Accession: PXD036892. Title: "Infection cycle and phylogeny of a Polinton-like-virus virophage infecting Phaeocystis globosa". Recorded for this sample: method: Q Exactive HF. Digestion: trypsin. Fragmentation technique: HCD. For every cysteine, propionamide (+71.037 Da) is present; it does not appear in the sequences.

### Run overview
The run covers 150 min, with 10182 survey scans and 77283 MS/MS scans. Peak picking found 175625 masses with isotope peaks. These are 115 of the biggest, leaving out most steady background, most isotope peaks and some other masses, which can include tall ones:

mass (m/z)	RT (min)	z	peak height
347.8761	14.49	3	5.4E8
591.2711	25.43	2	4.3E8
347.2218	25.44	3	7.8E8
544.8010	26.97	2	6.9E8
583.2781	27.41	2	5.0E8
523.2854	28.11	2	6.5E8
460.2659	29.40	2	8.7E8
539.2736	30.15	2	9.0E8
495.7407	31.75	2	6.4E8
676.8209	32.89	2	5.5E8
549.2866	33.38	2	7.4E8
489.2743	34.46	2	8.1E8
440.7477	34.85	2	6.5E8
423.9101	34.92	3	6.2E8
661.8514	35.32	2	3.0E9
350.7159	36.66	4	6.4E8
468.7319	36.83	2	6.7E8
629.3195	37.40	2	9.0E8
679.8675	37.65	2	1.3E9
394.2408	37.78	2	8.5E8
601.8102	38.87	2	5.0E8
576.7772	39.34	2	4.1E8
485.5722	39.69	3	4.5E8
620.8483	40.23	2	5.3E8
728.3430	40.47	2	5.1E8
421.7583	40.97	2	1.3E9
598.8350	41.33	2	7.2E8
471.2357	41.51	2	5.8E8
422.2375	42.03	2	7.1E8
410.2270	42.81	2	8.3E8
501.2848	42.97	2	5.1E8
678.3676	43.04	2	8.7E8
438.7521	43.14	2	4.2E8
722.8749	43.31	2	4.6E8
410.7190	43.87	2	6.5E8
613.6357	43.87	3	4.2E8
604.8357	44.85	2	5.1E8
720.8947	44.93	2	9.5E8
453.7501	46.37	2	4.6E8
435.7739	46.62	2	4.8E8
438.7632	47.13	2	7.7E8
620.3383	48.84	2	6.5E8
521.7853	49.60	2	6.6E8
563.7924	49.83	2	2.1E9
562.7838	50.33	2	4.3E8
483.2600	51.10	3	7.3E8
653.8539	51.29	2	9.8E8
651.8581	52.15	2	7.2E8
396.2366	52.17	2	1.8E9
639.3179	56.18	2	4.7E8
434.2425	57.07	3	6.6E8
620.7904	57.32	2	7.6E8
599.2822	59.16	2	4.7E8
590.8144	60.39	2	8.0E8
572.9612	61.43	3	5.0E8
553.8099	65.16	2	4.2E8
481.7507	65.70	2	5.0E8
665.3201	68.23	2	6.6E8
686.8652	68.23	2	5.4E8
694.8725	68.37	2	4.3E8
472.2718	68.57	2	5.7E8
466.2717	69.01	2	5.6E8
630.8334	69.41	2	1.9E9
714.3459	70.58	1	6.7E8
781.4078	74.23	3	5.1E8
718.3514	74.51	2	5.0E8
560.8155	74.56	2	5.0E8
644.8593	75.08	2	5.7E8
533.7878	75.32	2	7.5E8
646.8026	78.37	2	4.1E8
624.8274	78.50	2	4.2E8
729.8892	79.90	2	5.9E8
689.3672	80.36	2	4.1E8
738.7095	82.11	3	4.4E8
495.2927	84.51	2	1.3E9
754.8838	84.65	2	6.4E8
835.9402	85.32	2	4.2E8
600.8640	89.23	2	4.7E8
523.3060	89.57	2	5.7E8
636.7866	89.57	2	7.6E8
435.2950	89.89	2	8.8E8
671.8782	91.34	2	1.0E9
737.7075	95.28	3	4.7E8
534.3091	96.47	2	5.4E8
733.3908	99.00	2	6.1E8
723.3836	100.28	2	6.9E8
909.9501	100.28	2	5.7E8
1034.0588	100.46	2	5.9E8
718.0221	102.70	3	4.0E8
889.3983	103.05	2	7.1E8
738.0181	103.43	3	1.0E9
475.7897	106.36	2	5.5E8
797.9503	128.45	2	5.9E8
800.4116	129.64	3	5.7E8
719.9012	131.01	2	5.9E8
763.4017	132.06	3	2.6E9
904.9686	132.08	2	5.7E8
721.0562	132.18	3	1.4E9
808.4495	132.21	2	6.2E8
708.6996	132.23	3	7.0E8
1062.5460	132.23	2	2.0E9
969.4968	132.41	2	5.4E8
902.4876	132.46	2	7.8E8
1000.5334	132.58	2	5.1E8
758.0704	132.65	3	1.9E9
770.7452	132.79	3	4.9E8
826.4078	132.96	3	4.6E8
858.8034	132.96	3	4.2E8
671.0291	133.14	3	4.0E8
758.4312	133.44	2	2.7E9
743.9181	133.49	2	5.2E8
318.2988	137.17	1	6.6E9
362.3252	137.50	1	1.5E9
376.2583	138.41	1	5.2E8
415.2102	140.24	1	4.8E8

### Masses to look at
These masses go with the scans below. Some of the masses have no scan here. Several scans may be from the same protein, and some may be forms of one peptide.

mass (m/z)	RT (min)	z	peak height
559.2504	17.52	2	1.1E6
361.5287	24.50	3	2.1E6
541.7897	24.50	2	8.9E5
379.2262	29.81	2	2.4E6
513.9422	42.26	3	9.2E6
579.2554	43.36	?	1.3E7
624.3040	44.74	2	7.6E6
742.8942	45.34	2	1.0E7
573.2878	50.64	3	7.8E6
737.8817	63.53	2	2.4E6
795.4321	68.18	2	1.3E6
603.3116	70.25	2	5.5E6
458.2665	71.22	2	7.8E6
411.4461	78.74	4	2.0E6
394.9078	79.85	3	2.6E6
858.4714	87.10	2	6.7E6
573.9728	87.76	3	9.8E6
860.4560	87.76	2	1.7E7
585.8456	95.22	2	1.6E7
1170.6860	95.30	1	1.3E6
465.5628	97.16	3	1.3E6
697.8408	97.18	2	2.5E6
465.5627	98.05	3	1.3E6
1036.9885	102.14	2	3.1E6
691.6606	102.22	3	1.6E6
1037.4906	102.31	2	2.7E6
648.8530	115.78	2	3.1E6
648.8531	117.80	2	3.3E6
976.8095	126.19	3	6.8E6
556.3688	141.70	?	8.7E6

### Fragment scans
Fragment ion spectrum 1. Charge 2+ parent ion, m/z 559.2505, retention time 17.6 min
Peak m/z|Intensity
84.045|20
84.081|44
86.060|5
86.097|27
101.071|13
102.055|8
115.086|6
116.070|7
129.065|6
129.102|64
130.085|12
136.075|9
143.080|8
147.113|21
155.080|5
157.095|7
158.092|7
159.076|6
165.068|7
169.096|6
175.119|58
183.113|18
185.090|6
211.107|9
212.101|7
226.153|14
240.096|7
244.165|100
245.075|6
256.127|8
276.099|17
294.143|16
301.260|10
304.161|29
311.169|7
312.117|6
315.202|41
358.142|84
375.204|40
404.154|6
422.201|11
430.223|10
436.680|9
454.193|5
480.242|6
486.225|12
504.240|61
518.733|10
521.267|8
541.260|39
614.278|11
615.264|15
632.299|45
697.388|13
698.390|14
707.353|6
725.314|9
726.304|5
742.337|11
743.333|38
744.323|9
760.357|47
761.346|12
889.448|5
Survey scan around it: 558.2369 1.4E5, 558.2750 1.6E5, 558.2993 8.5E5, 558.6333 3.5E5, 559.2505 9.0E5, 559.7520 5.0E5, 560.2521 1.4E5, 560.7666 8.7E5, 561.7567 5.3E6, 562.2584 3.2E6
Suggested sequence: (-17.03)-QVM(+15.99)QQEAER (99%)
From: Prohibitin (PANT1444_LOCUS11123, A0A7S0HM41, Phaeocystis antarctica)
Annotation: 84.05 is a1, 101.07 is immonium Q, 102.06 is immonium E, 158.09 is y1-NH3, 175.12 is y1, 183.11 is a2, 211.11 is b2, 276.10 is internal M(+15.99)Q, 294.14 is b3-CH4SO, 304.16 is y2, 358.14 is b3, 422.20 is b4-CH4SO, 486.23 is y4-H2O, 504.24 is y4, 632.30 is y5, 743.33 is y6-NH3, 760.36 is y6

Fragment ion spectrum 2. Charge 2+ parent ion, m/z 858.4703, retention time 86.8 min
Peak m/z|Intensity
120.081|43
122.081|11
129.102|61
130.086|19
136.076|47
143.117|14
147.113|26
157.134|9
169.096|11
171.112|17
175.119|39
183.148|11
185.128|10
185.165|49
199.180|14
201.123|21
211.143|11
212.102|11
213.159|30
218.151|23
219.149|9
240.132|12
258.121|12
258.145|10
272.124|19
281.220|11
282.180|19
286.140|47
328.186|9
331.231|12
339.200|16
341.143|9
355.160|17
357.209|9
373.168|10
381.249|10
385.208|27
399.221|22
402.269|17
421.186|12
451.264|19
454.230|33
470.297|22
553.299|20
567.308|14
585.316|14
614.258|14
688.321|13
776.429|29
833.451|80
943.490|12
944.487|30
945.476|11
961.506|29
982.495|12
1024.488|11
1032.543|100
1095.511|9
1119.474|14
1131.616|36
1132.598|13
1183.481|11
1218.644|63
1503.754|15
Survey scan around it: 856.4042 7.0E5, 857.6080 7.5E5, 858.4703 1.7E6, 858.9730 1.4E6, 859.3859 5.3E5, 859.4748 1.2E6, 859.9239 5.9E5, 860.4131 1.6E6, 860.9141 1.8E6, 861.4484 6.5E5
Suggested sequence: LVDGLSVAQGPNYALAK (99%)
From: very-long-chain (3R)-3-hydroxyacyl-CoA dehydratase (PANT1444_LOCUS19304, A0A7S0I1D9, Phaeocystis antarctica)
Annotation: 129.10 is y1-H2O, 130.09 is y1-NH3, 136.08 is immonium Y, 143.12 is internal GL-CO, 147.11 is y1, 157.13 is internal AL-CO, 171.11 is internal GL, 185.13 is internal AL, 185.17 is a2, 201.12 is y2-NH3, 212.10 is internal PN, 213.16 is b2, 218.15 is y2, 240.13 is internal GLS-H2O, 258.15 is internal GLS, 272.12 is internal VDG, 286.14 is internal DGL, 328.19 is b3, 331.23 is y3, 373.17 is internal DGLS, 385.21 is b4, 402.27 is y4, 567.31 is b6-H2O, 585.32 is b6, 776.43 is y7, 833.45 is y8, 944.49 is y9-NH3, 961.51 is y9, 1032.54 is y10, 1131.62 is y11, 1218.64 is y12

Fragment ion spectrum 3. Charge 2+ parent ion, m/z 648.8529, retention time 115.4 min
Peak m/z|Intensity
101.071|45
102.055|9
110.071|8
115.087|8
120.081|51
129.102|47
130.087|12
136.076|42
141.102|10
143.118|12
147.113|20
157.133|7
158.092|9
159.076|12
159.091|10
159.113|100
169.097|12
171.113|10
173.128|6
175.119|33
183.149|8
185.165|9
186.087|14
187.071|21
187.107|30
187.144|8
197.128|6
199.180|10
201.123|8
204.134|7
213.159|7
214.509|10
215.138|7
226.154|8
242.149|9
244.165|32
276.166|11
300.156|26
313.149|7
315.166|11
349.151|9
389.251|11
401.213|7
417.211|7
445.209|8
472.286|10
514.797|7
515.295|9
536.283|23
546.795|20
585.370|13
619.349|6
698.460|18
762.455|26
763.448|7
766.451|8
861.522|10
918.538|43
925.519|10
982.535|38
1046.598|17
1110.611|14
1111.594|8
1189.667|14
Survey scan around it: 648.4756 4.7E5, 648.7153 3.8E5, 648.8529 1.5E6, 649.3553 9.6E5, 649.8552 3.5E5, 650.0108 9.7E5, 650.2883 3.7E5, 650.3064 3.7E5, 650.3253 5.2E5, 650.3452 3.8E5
Suggested sequence: SVQGYLLM(+15.99)LTR (99%)
From: Major facilitator superfamily (MFS) profile domain-containing protein (PANT1444_LOCUS10978, A0A7S0EN41, Phaeocystis antarctica)
Annotation: 101.07 is immonium Q, 136.08 is immonium Y, 158.09 is y1-NH3, 159.11 is a2, 169.10 is b2-H2O, 175.12 is y1, 187.11 is b2, 276.17 is y2, 315.17 is b3, 349.15 is internal QGY, 389.25 is y3, 472.29 is y4-CH4SO, 536.28 is y4, 546.80 is y9-H2O^2, 585.37 is y5-CH4SO, 698.46 is y6-CH4SO, 762.46 is y6, 861.52 is y7-CH4SO, 918.54 is y8-CH4SO, 925.52 is y7, 982.54 is y8, 1046.60 is y9-CH4SO, 1110.61 is y9

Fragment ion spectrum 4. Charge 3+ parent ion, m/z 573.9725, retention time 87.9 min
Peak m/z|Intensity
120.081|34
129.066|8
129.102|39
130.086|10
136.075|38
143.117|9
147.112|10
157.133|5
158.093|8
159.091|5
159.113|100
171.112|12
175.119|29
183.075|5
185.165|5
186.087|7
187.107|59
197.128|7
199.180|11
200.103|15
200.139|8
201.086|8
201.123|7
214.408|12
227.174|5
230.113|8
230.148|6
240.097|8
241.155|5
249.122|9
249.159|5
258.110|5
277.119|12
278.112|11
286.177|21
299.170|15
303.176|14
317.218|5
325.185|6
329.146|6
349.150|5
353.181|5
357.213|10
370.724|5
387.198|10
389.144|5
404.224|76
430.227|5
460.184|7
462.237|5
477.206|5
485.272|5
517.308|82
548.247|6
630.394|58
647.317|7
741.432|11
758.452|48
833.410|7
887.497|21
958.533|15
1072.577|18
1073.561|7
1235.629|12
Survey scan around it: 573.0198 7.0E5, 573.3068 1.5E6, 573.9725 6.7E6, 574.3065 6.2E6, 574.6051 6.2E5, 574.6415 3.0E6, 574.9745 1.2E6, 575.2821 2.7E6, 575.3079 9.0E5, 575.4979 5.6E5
Suggested sequence: SVVAQYNAEQLITQR (99%)
From: Prohibitin (PANT1444_LOCUS11123, A0A7S0HM41, Phaeocystis antarctica)
Annotation: 136.08 is immonium Y, 143.12 is internal VA-CO, 158.09 is y1-NH3, 159.11 is a2, 171.11 is internal VA, 175.12 is y1, 183.08 is internal AE-H2O, 186.09 is internal NA, 187.11 is b2, 199.18 is internal LI-CO, 200.10 is internal AQ, 201.09 is internal AE, 227.17 is internal LI, 230.11 is internal TQ, 240.10 is internal EQ-H2O, 258.11 is internal EQ, 278.11 is internal YN, 286.18 is b3, 299.17 is internal VAQ, 303.18 is y2, 329.15 is internal AEQ, 349.15 is internal YNA, 357.21 is b4, 370.72 is y6-H2O^2, 387.20 is y3-NH3, 404.22 is y3, 462.24 is internal VAQY, 477.21 is internal AQYN, 485.27 is b5, 517.31 is y4, 630.39 is y5, 741.43 is y6-NH3, 758.45 is y6, 833.41 is b8, 887.50 is y7, 958.53 is y8, 1072.58 is y9, 1235.63 is y10

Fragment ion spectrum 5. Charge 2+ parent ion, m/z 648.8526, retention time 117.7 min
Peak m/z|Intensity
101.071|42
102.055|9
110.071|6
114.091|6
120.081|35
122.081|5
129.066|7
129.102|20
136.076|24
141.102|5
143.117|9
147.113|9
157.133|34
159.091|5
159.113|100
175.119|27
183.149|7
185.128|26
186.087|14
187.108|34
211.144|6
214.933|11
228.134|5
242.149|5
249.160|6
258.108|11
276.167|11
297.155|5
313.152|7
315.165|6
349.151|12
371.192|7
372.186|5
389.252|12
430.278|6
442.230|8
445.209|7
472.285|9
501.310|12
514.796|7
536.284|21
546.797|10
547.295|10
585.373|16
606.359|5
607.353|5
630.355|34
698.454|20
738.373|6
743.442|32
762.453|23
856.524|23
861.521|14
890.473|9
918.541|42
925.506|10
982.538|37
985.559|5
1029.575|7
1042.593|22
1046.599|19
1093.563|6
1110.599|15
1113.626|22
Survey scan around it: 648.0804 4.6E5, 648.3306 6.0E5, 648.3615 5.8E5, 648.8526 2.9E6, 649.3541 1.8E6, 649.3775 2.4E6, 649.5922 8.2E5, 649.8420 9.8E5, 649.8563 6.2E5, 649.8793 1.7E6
The same precursor as scan 3, but 2 min later. Shared peaks include that scan's y1, y2, y3, y4, y6, y7, y8 and y9.
Suggested sequence: SVQGYLLM(+15.99)LTR (99%)
From: Major facilitator superfamily (MFS) profile domain-containing protein (PANT1444_LOCUS10978, A0A7S0EN41, Phaeocystis antarctica)
Annotation: 101.07 is immonium Q, 136.08 is immonium Y, 159.11 is a2, 175.12 is y1, 187.11 is b2, 276.17 is y2, 297.16 is b3-H2O, 315.17 is b3, 349.15 is internal QGY, 372.19 is b4, 389.25 is y3, 472.29 is y4-CH4SO, 536.28 is y4, 546.80 is y9-H2O^2, 547.30 is y9-NH3^2, 585.37 is y5-CH4SO, 698.45 is y6-CH4SO, 762.45 is y6, 861.52 is y7-CH4SO, 918.54 is y8-CH4SO, 925.51 is y7, 982.54 is y8, 1046.60 is y9-CH4SO, 1093.56 is y9-NH3, 1110.60 is y9

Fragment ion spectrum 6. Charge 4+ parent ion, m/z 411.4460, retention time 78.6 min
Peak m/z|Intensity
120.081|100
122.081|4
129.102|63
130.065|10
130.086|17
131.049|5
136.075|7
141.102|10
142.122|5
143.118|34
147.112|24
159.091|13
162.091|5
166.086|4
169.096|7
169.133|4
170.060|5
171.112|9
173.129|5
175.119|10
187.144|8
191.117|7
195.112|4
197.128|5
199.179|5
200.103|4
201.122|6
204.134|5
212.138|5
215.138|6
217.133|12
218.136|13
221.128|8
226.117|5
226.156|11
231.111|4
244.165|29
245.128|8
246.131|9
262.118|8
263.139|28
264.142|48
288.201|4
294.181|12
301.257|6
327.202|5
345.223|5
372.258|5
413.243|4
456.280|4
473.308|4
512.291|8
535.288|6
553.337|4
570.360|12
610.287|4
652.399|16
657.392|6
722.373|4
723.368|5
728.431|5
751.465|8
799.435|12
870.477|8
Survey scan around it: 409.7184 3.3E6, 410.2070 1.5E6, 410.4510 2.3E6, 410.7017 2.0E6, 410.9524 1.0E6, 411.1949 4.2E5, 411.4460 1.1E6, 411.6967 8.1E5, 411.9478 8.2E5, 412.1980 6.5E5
Suggested sequence: not identified

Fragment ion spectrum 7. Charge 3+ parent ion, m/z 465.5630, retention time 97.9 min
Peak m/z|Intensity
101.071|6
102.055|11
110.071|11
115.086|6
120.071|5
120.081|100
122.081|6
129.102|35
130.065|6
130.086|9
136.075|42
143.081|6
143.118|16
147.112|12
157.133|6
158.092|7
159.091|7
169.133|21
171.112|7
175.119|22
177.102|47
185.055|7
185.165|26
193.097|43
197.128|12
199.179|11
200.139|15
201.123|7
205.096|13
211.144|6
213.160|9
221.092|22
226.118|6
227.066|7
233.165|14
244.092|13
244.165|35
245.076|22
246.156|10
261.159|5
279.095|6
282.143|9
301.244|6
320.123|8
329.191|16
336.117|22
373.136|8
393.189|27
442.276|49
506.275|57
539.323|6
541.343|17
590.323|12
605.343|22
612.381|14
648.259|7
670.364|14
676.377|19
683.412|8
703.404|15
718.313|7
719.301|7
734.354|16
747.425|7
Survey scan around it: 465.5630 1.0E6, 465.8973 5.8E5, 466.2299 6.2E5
Suggested sequence: GFDQEAAAVLM(+15.99)AR (99%)
From: Protein transport protein SEC23 (PANT1444_LOCUS8352, A0A7S0EHT2, Phaeocystis antarctica)
Annotation: 101.07 is immonium Q, 102.06 is immonium E, 120.08 is immonium F, 158.09 is y1-NH3, 175.12 is y1, 177.10 is a2, 205.10 is b2, 246.16 is y2, 320.12 is b3, 329.19 is y3-CH4SO, 373.14 is internal DQE, 393.19 is y3, 442.28 is y4-CH4SO, 506.28 is y4, 541.34 is y5-CH4SO, 605.34 is y5, 612.38 is y6-CH4SO, 648.26 is b6, 676.38 is y6, 719.30 is b7, 747.43 is y7

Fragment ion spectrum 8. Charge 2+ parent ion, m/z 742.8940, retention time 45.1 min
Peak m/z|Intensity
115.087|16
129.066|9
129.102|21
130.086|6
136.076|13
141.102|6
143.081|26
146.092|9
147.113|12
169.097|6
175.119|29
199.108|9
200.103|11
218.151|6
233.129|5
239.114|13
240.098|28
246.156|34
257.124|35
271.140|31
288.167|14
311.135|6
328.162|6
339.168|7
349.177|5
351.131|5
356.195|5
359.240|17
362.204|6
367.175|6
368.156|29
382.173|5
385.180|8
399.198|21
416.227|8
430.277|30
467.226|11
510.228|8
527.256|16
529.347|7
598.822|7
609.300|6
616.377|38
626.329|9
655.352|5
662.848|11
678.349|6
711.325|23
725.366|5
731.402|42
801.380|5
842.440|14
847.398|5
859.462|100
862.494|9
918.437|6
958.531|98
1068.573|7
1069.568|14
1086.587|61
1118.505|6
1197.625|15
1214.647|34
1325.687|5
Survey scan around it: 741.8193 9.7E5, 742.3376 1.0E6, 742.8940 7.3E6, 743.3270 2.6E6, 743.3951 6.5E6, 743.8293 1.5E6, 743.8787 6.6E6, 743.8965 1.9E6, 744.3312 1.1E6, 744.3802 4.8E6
Suggested sequence: AAQQQVQDSVALAR (99%)
From: Histidinol dehydrogenase (PANT1444_LOCUS15203, A0A7S0F0K3, Phaeocystis antarctica)
Annotation: 115.09 is a2, 143.08 is b2, 175.12 is y1, 200.10 is internal AQ, 246.16 is y2, 257.12 is internal QQ, 271.14 is b3, 328.16 is internal AQQ, 356.20 is internal QQV, 359.24 is y3, 382.17 is b4-NH3, 385.18 is internal QQQ, 399.20 is b4, 430.28 is y4, 510.23 is b5-NH3, 527.26 is b5, 529.35 is y5, 598.82 is y11-H2O^2, 609.30 is b6-NH3, 616.38 is y6, 626.33 is b6, 662.85 is y12-H2O^2, 731.40 is y7, 842.44 is y8-NH3, 859.46 is y8, 958.53 is y9, 1068.57 is y10-H2O, 1069.57 is y10-NH3, 1086.59 is y10, 1197.63 is y11-NH3, 1214.65 is y11, 1325.69 is y12-NH3

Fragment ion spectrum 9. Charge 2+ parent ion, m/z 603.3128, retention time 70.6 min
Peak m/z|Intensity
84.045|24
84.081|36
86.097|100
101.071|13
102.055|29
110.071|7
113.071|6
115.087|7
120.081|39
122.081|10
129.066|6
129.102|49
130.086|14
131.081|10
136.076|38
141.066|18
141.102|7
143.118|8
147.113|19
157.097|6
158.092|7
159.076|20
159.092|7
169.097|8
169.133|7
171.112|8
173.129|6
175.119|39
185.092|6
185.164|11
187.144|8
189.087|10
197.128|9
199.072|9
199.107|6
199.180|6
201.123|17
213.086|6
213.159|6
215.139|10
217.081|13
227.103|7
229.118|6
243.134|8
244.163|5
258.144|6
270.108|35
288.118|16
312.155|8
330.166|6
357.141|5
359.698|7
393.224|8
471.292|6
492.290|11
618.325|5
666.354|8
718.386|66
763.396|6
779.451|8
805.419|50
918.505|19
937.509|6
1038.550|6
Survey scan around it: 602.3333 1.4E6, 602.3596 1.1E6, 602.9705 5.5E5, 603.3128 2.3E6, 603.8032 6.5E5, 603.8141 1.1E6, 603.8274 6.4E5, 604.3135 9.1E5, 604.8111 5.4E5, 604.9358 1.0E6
Suggested sequence: ASELSPEVFAR (99%)
From: Uncharacterized protein (PANT1444_LOCUS10575, A0A7S0HII1, Phaeocystis antarctica)
Annotation: 84.05 is immonium E-H2O, 86.10 is immonium L/I, 102.06 is immonium E, 120.08 is immonium F, 131.08 is a2, 141.07 is b2-H2O, 157.10 is internal SP-CO, 158.09 is y1-NH3, 159.08 is b2, 173.13 is internal LS-CO, 175.12 is y1, 185.09 is internal SP, 189.09 is internal SE-CO, 199.07 is internal SE-H2O, 199.11 is internal PE-CO, 201.12 is internal LS, 215.14 is internal EL-CO, 217.08 is internal SE, 227.10 is internal PE, 229.12 is internal EV, 243.13 is internal EL, 270.11 is b3-H2O, 288.12 is b3, 312.16 is internal SEL-H2O, 330.17 is internal SEL, 359.70 is y6^2, 393.22 is y3, 492.29 is y4, 718.39 is y6, 805.42 is y7, 918.51 is y8

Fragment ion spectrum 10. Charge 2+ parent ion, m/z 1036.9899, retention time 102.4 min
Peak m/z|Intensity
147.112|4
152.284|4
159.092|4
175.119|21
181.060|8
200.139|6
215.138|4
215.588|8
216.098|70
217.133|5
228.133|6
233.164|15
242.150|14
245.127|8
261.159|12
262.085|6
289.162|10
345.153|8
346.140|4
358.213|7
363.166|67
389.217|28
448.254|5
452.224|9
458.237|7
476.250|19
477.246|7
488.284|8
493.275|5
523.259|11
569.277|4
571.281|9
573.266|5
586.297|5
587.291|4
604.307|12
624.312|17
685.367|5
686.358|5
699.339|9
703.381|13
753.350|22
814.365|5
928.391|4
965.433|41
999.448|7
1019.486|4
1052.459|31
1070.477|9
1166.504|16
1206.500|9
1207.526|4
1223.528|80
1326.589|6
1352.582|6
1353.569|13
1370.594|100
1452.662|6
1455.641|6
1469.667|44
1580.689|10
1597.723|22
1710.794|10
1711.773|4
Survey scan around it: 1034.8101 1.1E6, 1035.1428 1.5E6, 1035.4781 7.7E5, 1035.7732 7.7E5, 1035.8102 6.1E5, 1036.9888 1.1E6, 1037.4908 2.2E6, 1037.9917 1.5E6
Suggested sequence: SQFLQVFGNSPDETAYNR (99%)
From: Protein transport protein SEC23 (PANT1444_LOCUS8352, A0A7S0EHT2, Phaeocystis antarctica)
Annotation: 175.12 is y1, 200.14 is internal QV-CO, 216.10 is b2, 228.13 is internal QV, 233.16 is internal FL-CO, 242.15 is internal LQ, 261.16 is internal FL, 289.16 is y2, 345.15 is b3-H2O, 346.14 is b3-NH3, 363.17 is b3, 389.22 is internal QFL, 448.25 is a4, 452.22 is y3, 458.24 is b4-H2O, 476.25 is b4, 488.28 is internal FLQV, 523.26 is y4, 586.30 is b5-H2O, 604.31 is b5, 624.31 is y5, 685.37 is b6-H2O, 703.38 is b6, 753.35 is y6, 965.43 is y8, 1052.46 is y9, 1166.50 is y10, 1206.50 is y11-NH3, 1223.53 is y11, 1352.58 is y12-H2O, 1353.57 is y12-NH3, 1370.59 is y12, 1469.67 is y13, 1580.69 is y14-NH3, 1597.72 is y14, 1710.79 is y15

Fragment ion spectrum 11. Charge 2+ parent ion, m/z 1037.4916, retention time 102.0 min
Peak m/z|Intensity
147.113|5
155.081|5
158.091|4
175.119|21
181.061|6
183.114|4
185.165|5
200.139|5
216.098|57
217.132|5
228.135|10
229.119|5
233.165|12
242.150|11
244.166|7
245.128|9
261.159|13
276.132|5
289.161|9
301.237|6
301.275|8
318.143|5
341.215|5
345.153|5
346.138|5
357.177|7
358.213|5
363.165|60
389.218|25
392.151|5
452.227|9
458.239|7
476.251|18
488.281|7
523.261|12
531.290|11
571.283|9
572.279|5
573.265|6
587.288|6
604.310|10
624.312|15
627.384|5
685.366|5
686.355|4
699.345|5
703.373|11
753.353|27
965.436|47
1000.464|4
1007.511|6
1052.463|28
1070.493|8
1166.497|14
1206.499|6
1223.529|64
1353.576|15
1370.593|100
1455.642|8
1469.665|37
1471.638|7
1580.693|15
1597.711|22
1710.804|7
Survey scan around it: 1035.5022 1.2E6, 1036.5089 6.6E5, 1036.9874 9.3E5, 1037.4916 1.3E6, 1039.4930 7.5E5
Suggested sequence: SQFLQVFGNSPDETAYNR at M+1 (99%)
From: Protein transport protein SEC23 (PANT1444_LOCUS8352, A0A7S0EHT2, Phaeocystis antarctica)
Annotation: 158.09 is y1-NH3, 175.12 is y1, 200.14 is internal QV-CO, 216.10 is b2, 228.14 is internal QV, 233.17 is internal FL-CO, 242.15 is internal LQ, 261.16 is internal FL, 276.13 is internal QF, 289.16 is y2, 341.22 is internal LQV, 345.15 is b3-H2O, 346.14 is b3-NH3, 363.17 is b3, 389.22 is internal QFL, 452.23 is y3, 458.24 is b4-H2O, 476.25 is b4, 523.26 is y4, 587.29 is b5-NH3, 604.31 is b5, 624.31 is y5, 685.37 is b6-H2O, 686.36 is b6-NH3, 703.37 is b6, 753.35 is y6, 965.44 is y8, 1052.46 is y9, 1166.50 is y10, 1206.50 is y11-NH3, 1223.53 is y11, 1353.58 is y12-NH3, 1370.59 is y12, 1469.67 is y13, 1580.69 is y14-NH3, 1597.71 is y14, 1710.80 is y15

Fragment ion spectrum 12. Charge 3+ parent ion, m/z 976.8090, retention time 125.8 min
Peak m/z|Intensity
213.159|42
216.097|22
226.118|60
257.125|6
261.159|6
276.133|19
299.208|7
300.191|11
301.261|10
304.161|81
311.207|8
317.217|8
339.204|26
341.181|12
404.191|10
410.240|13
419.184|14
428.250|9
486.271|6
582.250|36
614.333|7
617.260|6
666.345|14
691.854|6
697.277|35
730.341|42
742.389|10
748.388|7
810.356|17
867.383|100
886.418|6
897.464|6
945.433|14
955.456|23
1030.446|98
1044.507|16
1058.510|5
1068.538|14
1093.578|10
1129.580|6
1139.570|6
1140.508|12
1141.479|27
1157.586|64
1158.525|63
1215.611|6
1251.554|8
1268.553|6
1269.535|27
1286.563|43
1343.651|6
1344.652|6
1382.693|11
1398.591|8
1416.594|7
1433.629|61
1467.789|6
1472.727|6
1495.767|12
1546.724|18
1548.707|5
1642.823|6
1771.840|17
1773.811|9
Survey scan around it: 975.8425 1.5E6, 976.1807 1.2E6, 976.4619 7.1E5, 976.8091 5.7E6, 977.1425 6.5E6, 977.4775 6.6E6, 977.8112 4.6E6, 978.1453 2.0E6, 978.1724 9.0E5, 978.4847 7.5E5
Suggested sequence: no reliable match

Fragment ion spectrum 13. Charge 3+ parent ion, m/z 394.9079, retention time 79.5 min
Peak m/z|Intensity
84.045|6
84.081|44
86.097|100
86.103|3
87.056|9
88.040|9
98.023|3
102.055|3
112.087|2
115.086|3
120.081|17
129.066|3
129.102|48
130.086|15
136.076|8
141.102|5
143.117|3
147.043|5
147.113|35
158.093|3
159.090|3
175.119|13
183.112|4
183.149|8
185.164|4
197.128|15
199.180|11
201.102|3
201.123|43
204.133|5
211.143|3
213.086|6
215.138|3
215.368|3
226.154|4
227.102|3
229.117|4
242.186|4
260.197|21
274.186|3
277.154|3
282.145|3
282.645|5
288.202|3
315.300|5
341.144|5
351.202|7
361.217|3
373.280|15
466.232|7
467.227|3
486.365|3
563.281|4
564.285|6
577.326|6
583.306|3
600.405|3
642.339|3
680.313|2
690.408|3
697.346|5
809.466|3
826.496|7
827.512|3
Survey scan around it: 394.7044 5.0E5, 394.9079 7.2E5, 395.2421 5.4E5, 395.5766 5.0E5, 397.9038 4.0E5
Suggested sequence: DLKPENLLLK (99%)
From: Protein kinase domain-containing protein (PANT1444_LOCUS2146, A0A7S0DZZ4, Phaeocystis antarctica)
Annotation: 84.05 is immonium E-H2O, 84.08 is immonium K-NH3, 86.10 is immonium L/I, 87.06 is immonium N, 88.04 is a1, 102.06 is immonium E, 129.10 is y1-H2O, 130.09 is y1-NH3, 147.11 is y1, 201.12 is a2, 226.15 is internal KP, 227.10 is internal PE, 229.12 is b2, 242.19 is y2-H2O, 260.20 is y2, 341.14 is internal PEN, 373.28 is y3, 486.37 is y4, 583.31 is b5, 600.41 is y5, 680.31 is b6-NH3, 697.35 is b6, 809.47 is y7-NH3, 826.50 is y7

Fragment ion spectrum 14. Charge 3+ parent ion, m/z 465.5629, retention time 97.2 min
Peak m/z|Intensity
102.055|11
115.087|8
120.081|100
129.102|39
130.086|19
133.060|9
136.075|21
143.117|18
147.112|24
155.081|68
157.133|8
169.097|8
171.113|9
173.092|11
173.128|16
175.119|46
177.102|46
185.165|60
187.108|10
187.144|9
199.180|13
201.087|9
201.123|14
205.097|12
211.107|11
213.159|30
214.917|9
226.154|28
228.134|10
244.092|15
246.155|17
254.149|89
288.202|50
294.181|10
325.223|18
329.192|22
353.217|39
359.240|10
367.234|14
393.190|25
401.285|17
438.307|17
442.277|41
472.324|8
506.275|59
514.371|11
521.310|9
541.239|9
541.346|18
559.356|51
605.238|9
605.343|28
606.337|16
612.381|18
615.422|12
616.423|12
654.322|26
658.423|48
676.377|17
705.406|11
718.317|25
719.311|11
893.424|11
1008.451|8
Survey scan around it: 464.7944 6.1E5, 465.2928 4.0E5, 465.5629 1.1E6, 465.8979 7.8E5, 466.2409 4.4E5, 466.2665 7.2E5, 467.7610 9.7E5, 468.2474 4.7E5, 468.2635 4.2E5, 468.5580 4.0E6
The same precursor as scan 7. Recurring here: that scan's b2, y1, y2, y3, y4, y5 and y6.
Suggested sequence: GFDQEAAAVLM(+15.99)AR (99%)
From: Protein transport protein SEC23 (PANT1444_LOCUS8352, A0A7S0EHT2, Phaeocystis antarctica)
Annotation: 102.06 is immonium E, 120.08 is immonium F, 175.12 is y1, 177.10 is a2, 205.10 is b2, 246.16 is y2, 329.19 is y3-CH4SO, 393.19 is y3, 442.28 is y4-CH4SO, 506.28 is y4, 541.35 is y5-CH4SO, 605.34 is y5, 612.38 is y6-CH4SO, 676.38 is y6

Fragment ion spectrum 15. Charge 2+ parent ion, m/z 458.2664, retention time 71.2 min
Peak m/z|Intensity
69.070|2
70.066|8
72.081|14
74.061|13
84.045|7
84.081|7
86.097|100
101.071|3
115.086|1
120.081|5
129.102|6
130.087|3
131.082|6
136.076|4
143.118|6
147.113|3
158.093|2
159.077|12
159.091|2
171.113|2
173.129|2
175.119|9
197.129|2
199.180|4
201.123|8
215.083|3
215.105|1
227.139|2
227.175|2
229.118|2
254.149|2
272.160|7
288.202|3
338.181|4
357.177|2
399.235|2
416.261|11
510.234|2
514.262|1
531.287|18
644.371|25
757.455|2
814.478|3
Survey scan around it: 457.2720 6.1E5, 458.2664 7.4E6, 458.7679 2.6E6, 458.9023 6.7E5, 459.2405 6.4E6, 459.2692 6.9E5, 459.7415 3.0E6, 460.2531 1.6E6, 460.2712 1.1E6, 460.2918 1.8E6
Suggested sequence: TVALEQVR (75%)
Annotation: 72.08 is immonium V, 74.06 is a1, 84.05 is immonium E-H2O, 86.10 is immonium L/I, 101.07 is immonium Q, 143.12 is internal VA-CO, 158.09 is y1-NH3, 171.11 is internal VA, 173.13 is a2, 175.12 is y1, 201.12 is b2, 254.15 is b3-H2O, 272.16 is b3, 357.18 is internal EQV, 514.26 is y4-NH3, 531.29 is y4, 644.37 is y5, 814.48 is y7

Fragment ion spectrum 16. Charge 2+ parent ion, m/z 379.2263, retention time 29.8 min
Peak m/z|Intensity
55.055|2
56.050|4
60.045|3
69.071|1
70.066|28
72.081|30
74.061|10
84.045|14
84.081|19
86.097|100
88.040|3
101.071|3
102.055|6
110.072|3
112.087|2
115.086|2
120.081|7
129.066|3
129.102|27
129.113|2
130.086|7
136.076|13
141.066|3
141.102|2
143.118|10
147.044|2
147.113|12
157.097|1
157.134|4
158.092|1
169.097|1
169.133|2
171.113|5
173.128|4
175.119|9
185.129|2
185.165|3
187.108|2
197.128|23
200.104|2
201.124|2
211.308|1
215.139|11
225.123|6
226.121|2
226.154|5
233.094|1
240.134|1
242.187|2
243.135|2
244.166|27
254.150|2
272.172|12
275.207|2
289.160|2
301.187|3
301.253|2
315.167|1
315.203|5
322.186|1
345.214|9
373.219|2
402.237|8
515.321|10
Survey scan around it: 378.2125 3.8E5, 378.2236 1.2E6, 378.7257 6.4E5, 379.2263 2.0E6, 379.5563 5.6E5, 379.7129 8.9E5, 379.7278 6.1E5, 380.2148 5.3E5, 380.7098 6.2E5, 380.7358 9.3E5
Suggested sequence: ELLSAPK (95%)
From: Protein transport protein SEC23 (PANT1444_LOCUS8352, A0A7S0EHT2, Phaeocystis antarctica)
Annotation: 60.05 is immonium S, 70.07 is immonium P, 84.05 is immonium E-H2O, 84.08 is immonium K-NH3, 86.10 is immonium L/I, 102.06 is a1, 129.10 is y1-H2O, 130.09 is y1-NH3, 141.10 is internal AP-CO, 147.11 is y1, 169.10 is internal AP, 173.13 is internal LS-CO, 201.12 is internal LS, 215.14 is a2, 225.12 is b2-H2O, 226.15 is y2-H2O, 243.14 is b2, 244.17 is y2, 315.20 is y3, 402.24 is y4, 515.32 is y5

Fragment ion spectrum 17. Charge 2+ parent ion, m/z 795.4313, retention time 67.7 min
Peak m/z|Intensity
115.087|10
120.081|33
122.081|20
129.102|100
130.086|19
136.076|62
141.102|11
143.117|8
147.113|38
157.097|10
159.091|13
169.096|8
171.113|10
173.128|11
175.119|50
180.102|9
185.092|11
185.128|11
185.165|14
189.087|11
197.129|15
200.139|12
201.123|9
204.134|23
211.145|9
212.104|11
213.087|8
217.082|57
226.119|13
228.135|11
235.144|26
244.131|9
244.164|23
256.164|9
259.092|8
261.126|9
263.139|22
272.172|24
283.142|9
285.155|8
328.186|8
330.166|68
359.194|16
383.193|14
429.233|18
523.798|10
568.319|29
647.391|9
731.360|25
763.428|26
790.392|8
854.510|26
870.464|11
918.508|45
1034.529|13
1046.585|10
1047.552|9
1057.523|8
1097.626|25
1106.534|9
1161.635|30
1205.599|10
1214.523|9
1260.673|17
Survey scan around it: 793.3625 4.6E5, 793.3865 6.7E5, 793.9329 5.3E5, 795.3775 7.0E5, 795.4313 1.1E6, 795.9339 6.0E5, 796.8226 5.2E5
Suggested sequence: no reliable match

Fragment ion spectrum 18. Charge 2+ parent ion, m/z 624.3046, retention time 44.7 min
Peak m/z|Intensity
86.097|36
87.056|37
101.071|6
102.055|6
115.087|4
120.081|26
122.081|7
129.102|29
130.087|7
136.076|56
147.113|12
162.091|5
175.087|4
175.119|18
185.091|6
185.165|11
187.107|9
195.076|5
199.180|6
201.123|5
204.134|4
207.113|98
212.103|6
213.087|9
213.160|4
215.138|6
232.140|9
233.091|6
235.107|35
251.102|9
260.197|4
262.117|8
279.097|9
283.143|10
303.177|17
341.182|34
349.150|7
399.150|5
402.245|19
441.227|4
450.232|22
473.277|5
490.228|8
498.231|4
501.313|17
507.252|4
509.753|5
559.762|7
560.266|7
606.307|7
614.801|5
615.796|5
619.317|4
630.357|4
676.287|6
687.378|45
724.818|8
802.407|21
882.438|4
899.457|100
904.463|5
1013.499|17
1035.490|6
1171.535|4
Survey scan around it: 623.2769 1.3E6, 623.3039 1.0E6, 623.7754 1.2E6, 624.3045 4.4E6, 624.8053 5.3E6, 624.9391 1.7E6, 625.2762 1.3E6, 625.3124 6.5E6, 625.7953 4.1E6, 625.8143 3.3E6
Suggested sequence: SFNPDGEVVAGR (99%)
From: Peptidase M14 domain-containing protein (PANT1444_LOCUS2123, A0A7S0HDF0, Phaeocystis antarctica)
Annotation: 87.06 is immonium N, 102.06 is immonium E, 120.08 is immonium F, 175.12 is y1, 185.09 is internal PD-CO, 207.11 is a2, 212.10 is internal NP, 213.09 is internal PD, 232.14 is y2, 235.11 is b2, 262.12 is internal FN, 303.18 is y3, 349.15 is b3, 399.15 is internal PDGE, 402.25 is y4, 441.23 is y9-H2O^2, 450.23 is y9^2, 501.31 is y5, 507.25 is y10^2, 615.80 is parent-NH3^2, 630.36 is y6, 687.38 is y7, 802.41 is y8, 882.44 is y9-NH3, 899.46 is y9, 1013.50 is y10

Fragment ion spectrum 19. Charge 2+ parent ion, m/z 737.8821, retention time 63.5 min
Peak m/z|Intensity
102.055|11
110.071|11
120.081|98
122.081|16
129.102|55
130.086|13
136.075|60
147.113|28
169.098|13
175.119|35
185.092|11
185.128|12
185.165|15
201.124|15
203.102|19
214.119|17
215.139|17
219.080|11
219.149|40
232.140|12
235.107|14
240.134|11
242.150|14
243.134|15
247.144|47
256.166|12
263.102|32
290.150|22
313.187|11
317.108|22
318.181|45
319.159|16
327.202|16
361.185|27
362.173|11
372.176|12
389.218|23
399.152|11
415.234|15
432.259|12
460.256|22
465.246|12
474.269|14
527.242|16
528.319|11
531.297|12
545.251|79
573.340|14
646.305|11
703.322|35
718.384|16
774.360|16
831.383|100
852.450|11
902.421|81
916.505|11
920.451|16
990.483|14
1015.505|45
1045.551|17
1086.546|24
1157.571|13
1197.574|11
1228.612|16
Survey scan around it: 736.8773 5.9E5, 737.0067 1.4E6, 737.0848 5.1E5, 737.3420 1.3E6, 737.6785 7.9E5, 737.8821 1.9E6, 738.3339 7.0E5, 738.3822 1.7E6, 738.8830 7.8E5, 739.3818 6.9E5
Suggested sequence: VFAAALAGAGTPEGDK (99%)
From: very-long-chain (3R)-3-hydroxyacyl-CoA dehydratase (PANT1444_LOCUS19304, A0A7S0I1D9, Phaeocystis antarctica)
Annotation: 102.06 is immonium E, 120.08 is immonium F, 129.10 is y1-H2O, 130.09 is y1-NH3, 147.11 is y1, 185.13 is internal AL, 214.12 is internal AAA, 219.15 is a2, 242.15 is internal LAG, 247.14 is b2, 256.17 is internal AAL, 290.15 is internal FAA, 313.19 is internal ALAG, 318.18 is b3, 319.16 is y3, 327.20 is internal AAAL, 361.19 is internal FAAA, 389.22 is b4, 399.15 is internal PEGD, 432.26 is a5, 460.26 is b5, 527.24 is y5-H2O, 545.25 is y5, 573.34 is b6, 646.31 is y6, 703.32 is y7, 774.36 is y8, 831.38 is y9, 902.42 is y10, 1015.51 is y11, 1086.55 is y12, 1157.57 is y13, 1228.61 is y14

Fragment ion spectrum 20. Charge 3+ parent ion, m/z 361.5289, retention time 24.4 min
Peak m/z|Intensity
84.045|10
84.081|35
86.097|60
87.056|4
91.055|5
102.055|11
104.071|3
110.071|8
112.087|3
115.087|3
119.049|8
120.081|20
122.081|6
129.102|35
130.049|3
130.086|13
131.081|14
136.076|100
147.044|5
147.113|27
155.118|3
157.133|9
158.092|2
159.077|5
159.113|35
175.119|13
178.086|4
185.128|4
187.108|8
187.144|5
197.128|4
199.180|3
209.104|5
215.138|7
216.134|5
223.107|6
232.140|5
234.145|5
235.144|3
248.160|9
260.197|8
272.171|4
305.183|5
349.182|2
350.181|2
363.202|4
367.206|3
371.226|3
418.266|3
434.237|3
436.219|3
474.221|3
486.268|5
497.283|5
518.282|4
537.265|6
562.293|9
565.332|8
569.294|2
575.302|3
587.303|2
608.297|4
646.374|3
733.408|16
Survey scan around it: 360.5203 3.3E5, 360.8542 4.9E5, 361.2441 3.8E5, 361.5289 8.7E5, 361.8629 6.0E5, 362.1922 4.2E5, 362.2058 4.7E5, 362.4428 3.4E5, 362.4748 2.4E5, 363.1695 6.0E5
Suggested sequence: YSVSKEELK (99%)
From: Histidinol dehydrogenase (PANT1444_LOCUS15203, A0A7S0F0K3, Phaeocystis antarctica)
Annotation: 84.05 is immonium E-H2O, 84.08 is immonium K-NH3, 86.10 is immonium L/I, 102.06 is immonium E, 129.10 is y1-H2O, 130.09 is y1-NH3, 136.08 is immonium Y, 147.11 is y1, 223.11 is a2, 260.20 is y2, 367.21 is y6^2, 371.23 is y3-H2O, 474.22 is internal SKEE, 518.28 is y4, 646.37 is y5, 733.41 is y6

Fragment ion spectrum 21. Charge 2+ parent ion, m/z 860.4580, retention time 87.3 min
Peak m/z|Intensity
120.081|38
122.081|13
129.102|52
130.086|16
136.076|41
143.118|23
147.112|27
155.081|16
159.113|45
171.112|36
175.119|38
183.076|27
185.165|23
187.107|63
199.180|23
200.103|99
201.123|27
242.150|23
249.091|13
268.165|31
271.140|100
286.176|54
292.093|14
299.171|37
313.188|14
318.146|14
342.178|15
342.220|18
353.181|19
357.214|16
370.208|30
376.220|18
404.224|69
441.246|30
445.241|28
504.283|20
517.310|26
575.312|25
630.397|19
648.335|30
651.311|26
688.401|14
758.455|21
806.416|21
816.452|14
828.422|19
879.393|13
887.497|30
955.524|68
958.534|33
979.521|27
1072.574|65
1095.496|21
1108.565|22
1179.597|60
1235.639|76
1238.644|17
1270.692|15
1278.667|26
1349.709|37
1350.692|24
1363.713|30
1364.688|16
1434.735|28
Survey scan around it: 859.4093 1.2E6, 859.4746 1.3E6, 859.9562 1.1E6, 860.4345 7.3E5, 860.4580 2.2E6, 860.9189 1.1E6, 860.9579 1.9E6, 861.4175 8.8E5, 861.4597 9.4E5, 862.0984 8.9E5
The same neutral mass as scan 4, at another charge. Shared peaks include that scan's y3, y4, y5, y6, y7, y8, y9 and y10.
Suggested sequence: SVVAQYNAEQLITQR (99%)
From: Prohibitin (PANT1444_LOCUS11123, A0A7S0HM41, Phaeocystis antarctica)
Annotation: 136.08 is immonium Y, 159.11 is a2, 175.12 is y1, 187.11 is b2, 268.17 is b3-H2O, 286.18 is b3, 299.17 is internal VAQ, 357.21 is b4, 404.22 is y3, 517.31 is y4, 630.40 is y5, 648.34 is b6, 758.46 is y6, 887.50 is y7, 958.53 is y8, 1072.57 is y9, 1235.64 is y10, 1434.74 is y12

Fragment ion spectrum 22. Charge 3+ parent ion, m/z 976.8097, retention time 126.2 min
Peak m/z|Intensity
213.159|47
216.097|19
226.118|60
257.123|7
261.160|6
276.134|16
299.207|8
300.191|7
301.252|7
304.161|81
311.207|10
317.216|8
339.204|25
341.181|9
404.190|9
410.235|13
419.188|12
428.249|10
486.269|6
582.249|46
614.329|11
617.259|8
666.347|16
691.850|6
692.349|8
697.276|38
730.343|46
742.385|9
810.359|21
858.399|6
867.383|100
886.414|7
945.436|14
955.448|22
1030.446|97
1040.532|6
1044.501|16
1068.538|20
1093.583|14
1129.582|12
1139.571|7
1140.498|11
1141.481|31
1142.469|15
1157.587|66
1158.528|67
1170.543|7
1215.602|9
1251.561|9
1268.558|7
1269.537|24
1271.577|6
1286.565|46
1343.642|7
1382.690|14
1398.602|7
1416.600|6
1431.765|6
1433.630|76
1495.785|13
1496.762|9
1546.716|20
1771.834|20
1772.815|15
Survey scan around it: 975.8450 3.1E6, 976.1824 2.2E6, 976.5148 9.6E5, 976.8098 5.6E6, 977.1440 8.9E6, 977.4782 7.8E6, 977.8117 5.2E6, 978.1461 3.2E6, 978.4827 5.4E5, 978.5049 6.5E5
Suggested sequence: no reliable match

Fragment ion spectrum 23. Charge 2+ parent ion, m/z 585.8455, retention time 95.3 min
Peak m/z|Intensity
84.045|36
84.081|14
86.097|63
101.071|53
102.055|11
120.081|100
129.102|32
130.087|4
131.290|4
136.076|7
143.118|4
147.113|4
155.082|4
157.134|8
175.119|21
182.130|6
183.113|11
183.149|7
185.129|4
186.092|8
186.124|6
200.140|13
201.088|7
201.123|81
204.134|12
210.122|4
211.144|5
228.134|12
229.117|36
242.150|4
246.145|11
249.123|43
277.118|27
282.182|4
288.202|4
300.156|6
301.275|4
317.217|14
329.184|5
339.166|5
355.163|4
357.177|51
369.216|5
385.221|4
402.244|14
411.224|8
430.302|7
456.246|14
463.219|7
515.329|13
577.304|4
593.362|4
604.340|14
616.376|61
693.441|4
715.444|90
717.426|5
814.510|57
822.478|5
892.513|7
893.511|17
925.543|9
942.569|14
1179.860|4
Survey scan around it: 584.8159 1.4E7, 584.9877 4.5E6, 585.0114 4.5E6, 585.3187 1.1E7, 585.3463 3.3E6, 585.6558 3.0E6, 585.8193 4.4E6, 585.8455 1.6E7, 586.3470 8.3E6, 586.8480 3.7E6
Suggested sequence: DLQVVTINLR (99%)
From: Prohibitin (PANT1444_LOCUS11123, A0A7S0HM41, Phaeocystis antarctica)
Annotation: 84.05 is immonium Q-NH3, 86.10 is immonium L/I, 101.07 is immonium Q, 175.12 is y1, 200.14 is internal QV-CO, 201.12 is a2, 228.13 is internal QV, 229.12 is b2, 242.15 is internal LQ, 288.20 is y2, 329.18 is a3, 339.17 is b3-H2O, 357.18 is b3, 385.22 is y3-NH3, 402.24 is y3, 456.25 is b4, 515.33 is y4, 616.38 is y5, 715.44 is y6, 814.51 is y7, 925.54 is y8-NH3, 942.57 is y8
Likely also present: FEAEVYILGK, 2+, precursor 584.82. Ions: 147.11 is y1, 204.13 is y2, 277.12 is b2, 317.22 is y3, 430.30 is y4, 593.36 is y5, 892.51 is y8

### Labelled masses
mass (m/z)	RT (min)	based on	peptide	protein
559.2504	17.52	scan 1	(-17.03)-QVM(+15.99)QQEAER	Prohibitin (A0A7S0HM41)
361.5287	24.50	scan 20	YSVSKEELK	Histidinol dehydrogenase (A0A7S0F0K3)
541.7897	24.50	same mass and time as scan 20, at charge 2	YSVSKEELK	Histidinol dehydrogenase (A0A7S0F0K3)
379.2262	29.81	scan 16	ELLSAPK	Protein transport protein SEC23 (A0A7S0EHT2)
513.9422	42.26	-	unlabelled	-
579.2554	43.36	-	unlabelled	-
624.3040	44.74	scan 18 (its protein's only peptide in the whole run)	SFNPDGEVVAGR	Peptidase M14 domain-containing protein (A0A7S0HDF0) (rests on one peptide)
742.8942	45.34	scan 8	AAQQQVQDSVALAR	Histidinol dehydrogenase (A0A7S0F0K3)
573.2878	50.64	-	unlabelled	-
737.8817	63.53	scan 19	VFAAALAGAGTPEGDK	very-long-chain (3R)-3-hydroxyacyl-CoA dehydratase (A0A7S0I1D9)
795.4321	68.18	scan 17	unlabelled	-
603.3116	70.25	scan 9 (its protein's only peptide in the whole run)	ASELSPEVFAR	Uncharacterized protein (A0A7S0HII1) (rests on one peptide)
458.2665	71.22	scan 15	TVALEQVR (uncertain)	-
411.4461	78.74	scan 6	unlabelled	-
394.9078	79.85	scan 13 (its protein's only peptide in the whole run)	DLKPENLLLK	Protein kinase domain-containing protein (A0A7S0DZZ4) (rests on one peptide)
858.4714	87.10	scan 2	LVDGLSVAQGPNYALAK	very-long-chain (3R)-3-hydroxyacyl-CoA dehydratase (A0A7S0I1D9)
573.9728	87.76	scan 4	SVVAQYNAEQLITQR	Prohibitin (A0A7S0HM41)
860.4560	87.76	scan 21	SVVAQYNAEQLITQR	Prohibitin (A0A7S0HM41)
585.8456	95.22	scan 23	DLQVVTINLR	Prohibitin (A0A7S0HM41)
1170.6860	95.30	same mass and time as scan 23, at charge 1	DLQVVTINLR	Prohibitin (A0A7S0HM41)
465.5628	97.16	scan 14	GFDQEAAAVLM(+15.99)AR	Protein transport protein SEC23 (A0A7S0EHT2)
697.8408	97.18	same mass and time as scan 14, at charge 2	GFDQEAAAVLM(+15.99)AR	Protein transport protein SEC23 (A0A7S0EHT2)
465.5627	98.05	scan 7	GFDQEAAAVLM(+15.99)AR	Protein transport protein SEC23 (A0A7S0EHT2)
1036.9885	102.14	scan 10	SQFLQVFGNSPDETAYNR	Protein transport protein SEC23 (A0A7S0EHT2)
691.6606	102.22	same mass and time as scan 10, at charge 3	SQFLQVFGNSPDETAYNR	Protein transport protein SEC23 (A0A7S0EHT2)
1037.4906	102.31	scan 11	SQFLQVFGNSPDETAYNR at M+1	Protein transport protein SEC23 (A0A7S0EHT2)
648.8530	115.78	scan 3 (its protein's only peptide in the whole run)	SVQGYLLM(+15.99)LTR	Major facilitator superfamily (MFS) profile domain-containing protein (A0A7S0EN41) (rests on one peptide)
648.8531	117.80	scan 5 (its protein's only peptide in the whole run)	SVQGYLLM(+15.99)LTR	Major facilitator superfamily (MFS) profile domain-containing protein (A0A7S0EN41) (rests on one peptide)
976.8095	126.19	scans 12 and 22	unlabelled	-
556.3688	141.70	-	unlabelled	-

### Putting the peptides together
- Scans 1, 4, 21 and 23: 3 peptides of Prohibitin (PANT1444_LOCUS11123, A0A7S0HM41, Phaeocystis antarctica). These scans cover residues 84-93, 129-143 and 187-195 of its 277 residues.
- Scans 2 and 19: 2 peptides of very-long-chain (3R)-3-hydroxyacyl-CoA dehydratase (PANT1444_LOCUS19304, A0A7S0I1D9, Phaeocystis antarctica). These scans cover residues 243-258 and 617-633 of its 778 residues.
- Scans 7, 10, 11, 14 and 16: 3 peptides of Protein transport protein SEC23 (PANT1444_LOCUS8352, A0A7S0EHT2, Phaeocystis antarctica). These scans cover residues 542-554, 613-630 and 709-715 of its 788 residues.
- Scans 8 and 20: 2 peptides of Histidinol dehydrogenase (PANT1444_LOCUS15203, A0A7S0F0K3, Phaeocystis antarctica). These scans cover residues 82-90 and 414-427 of its 457 residues.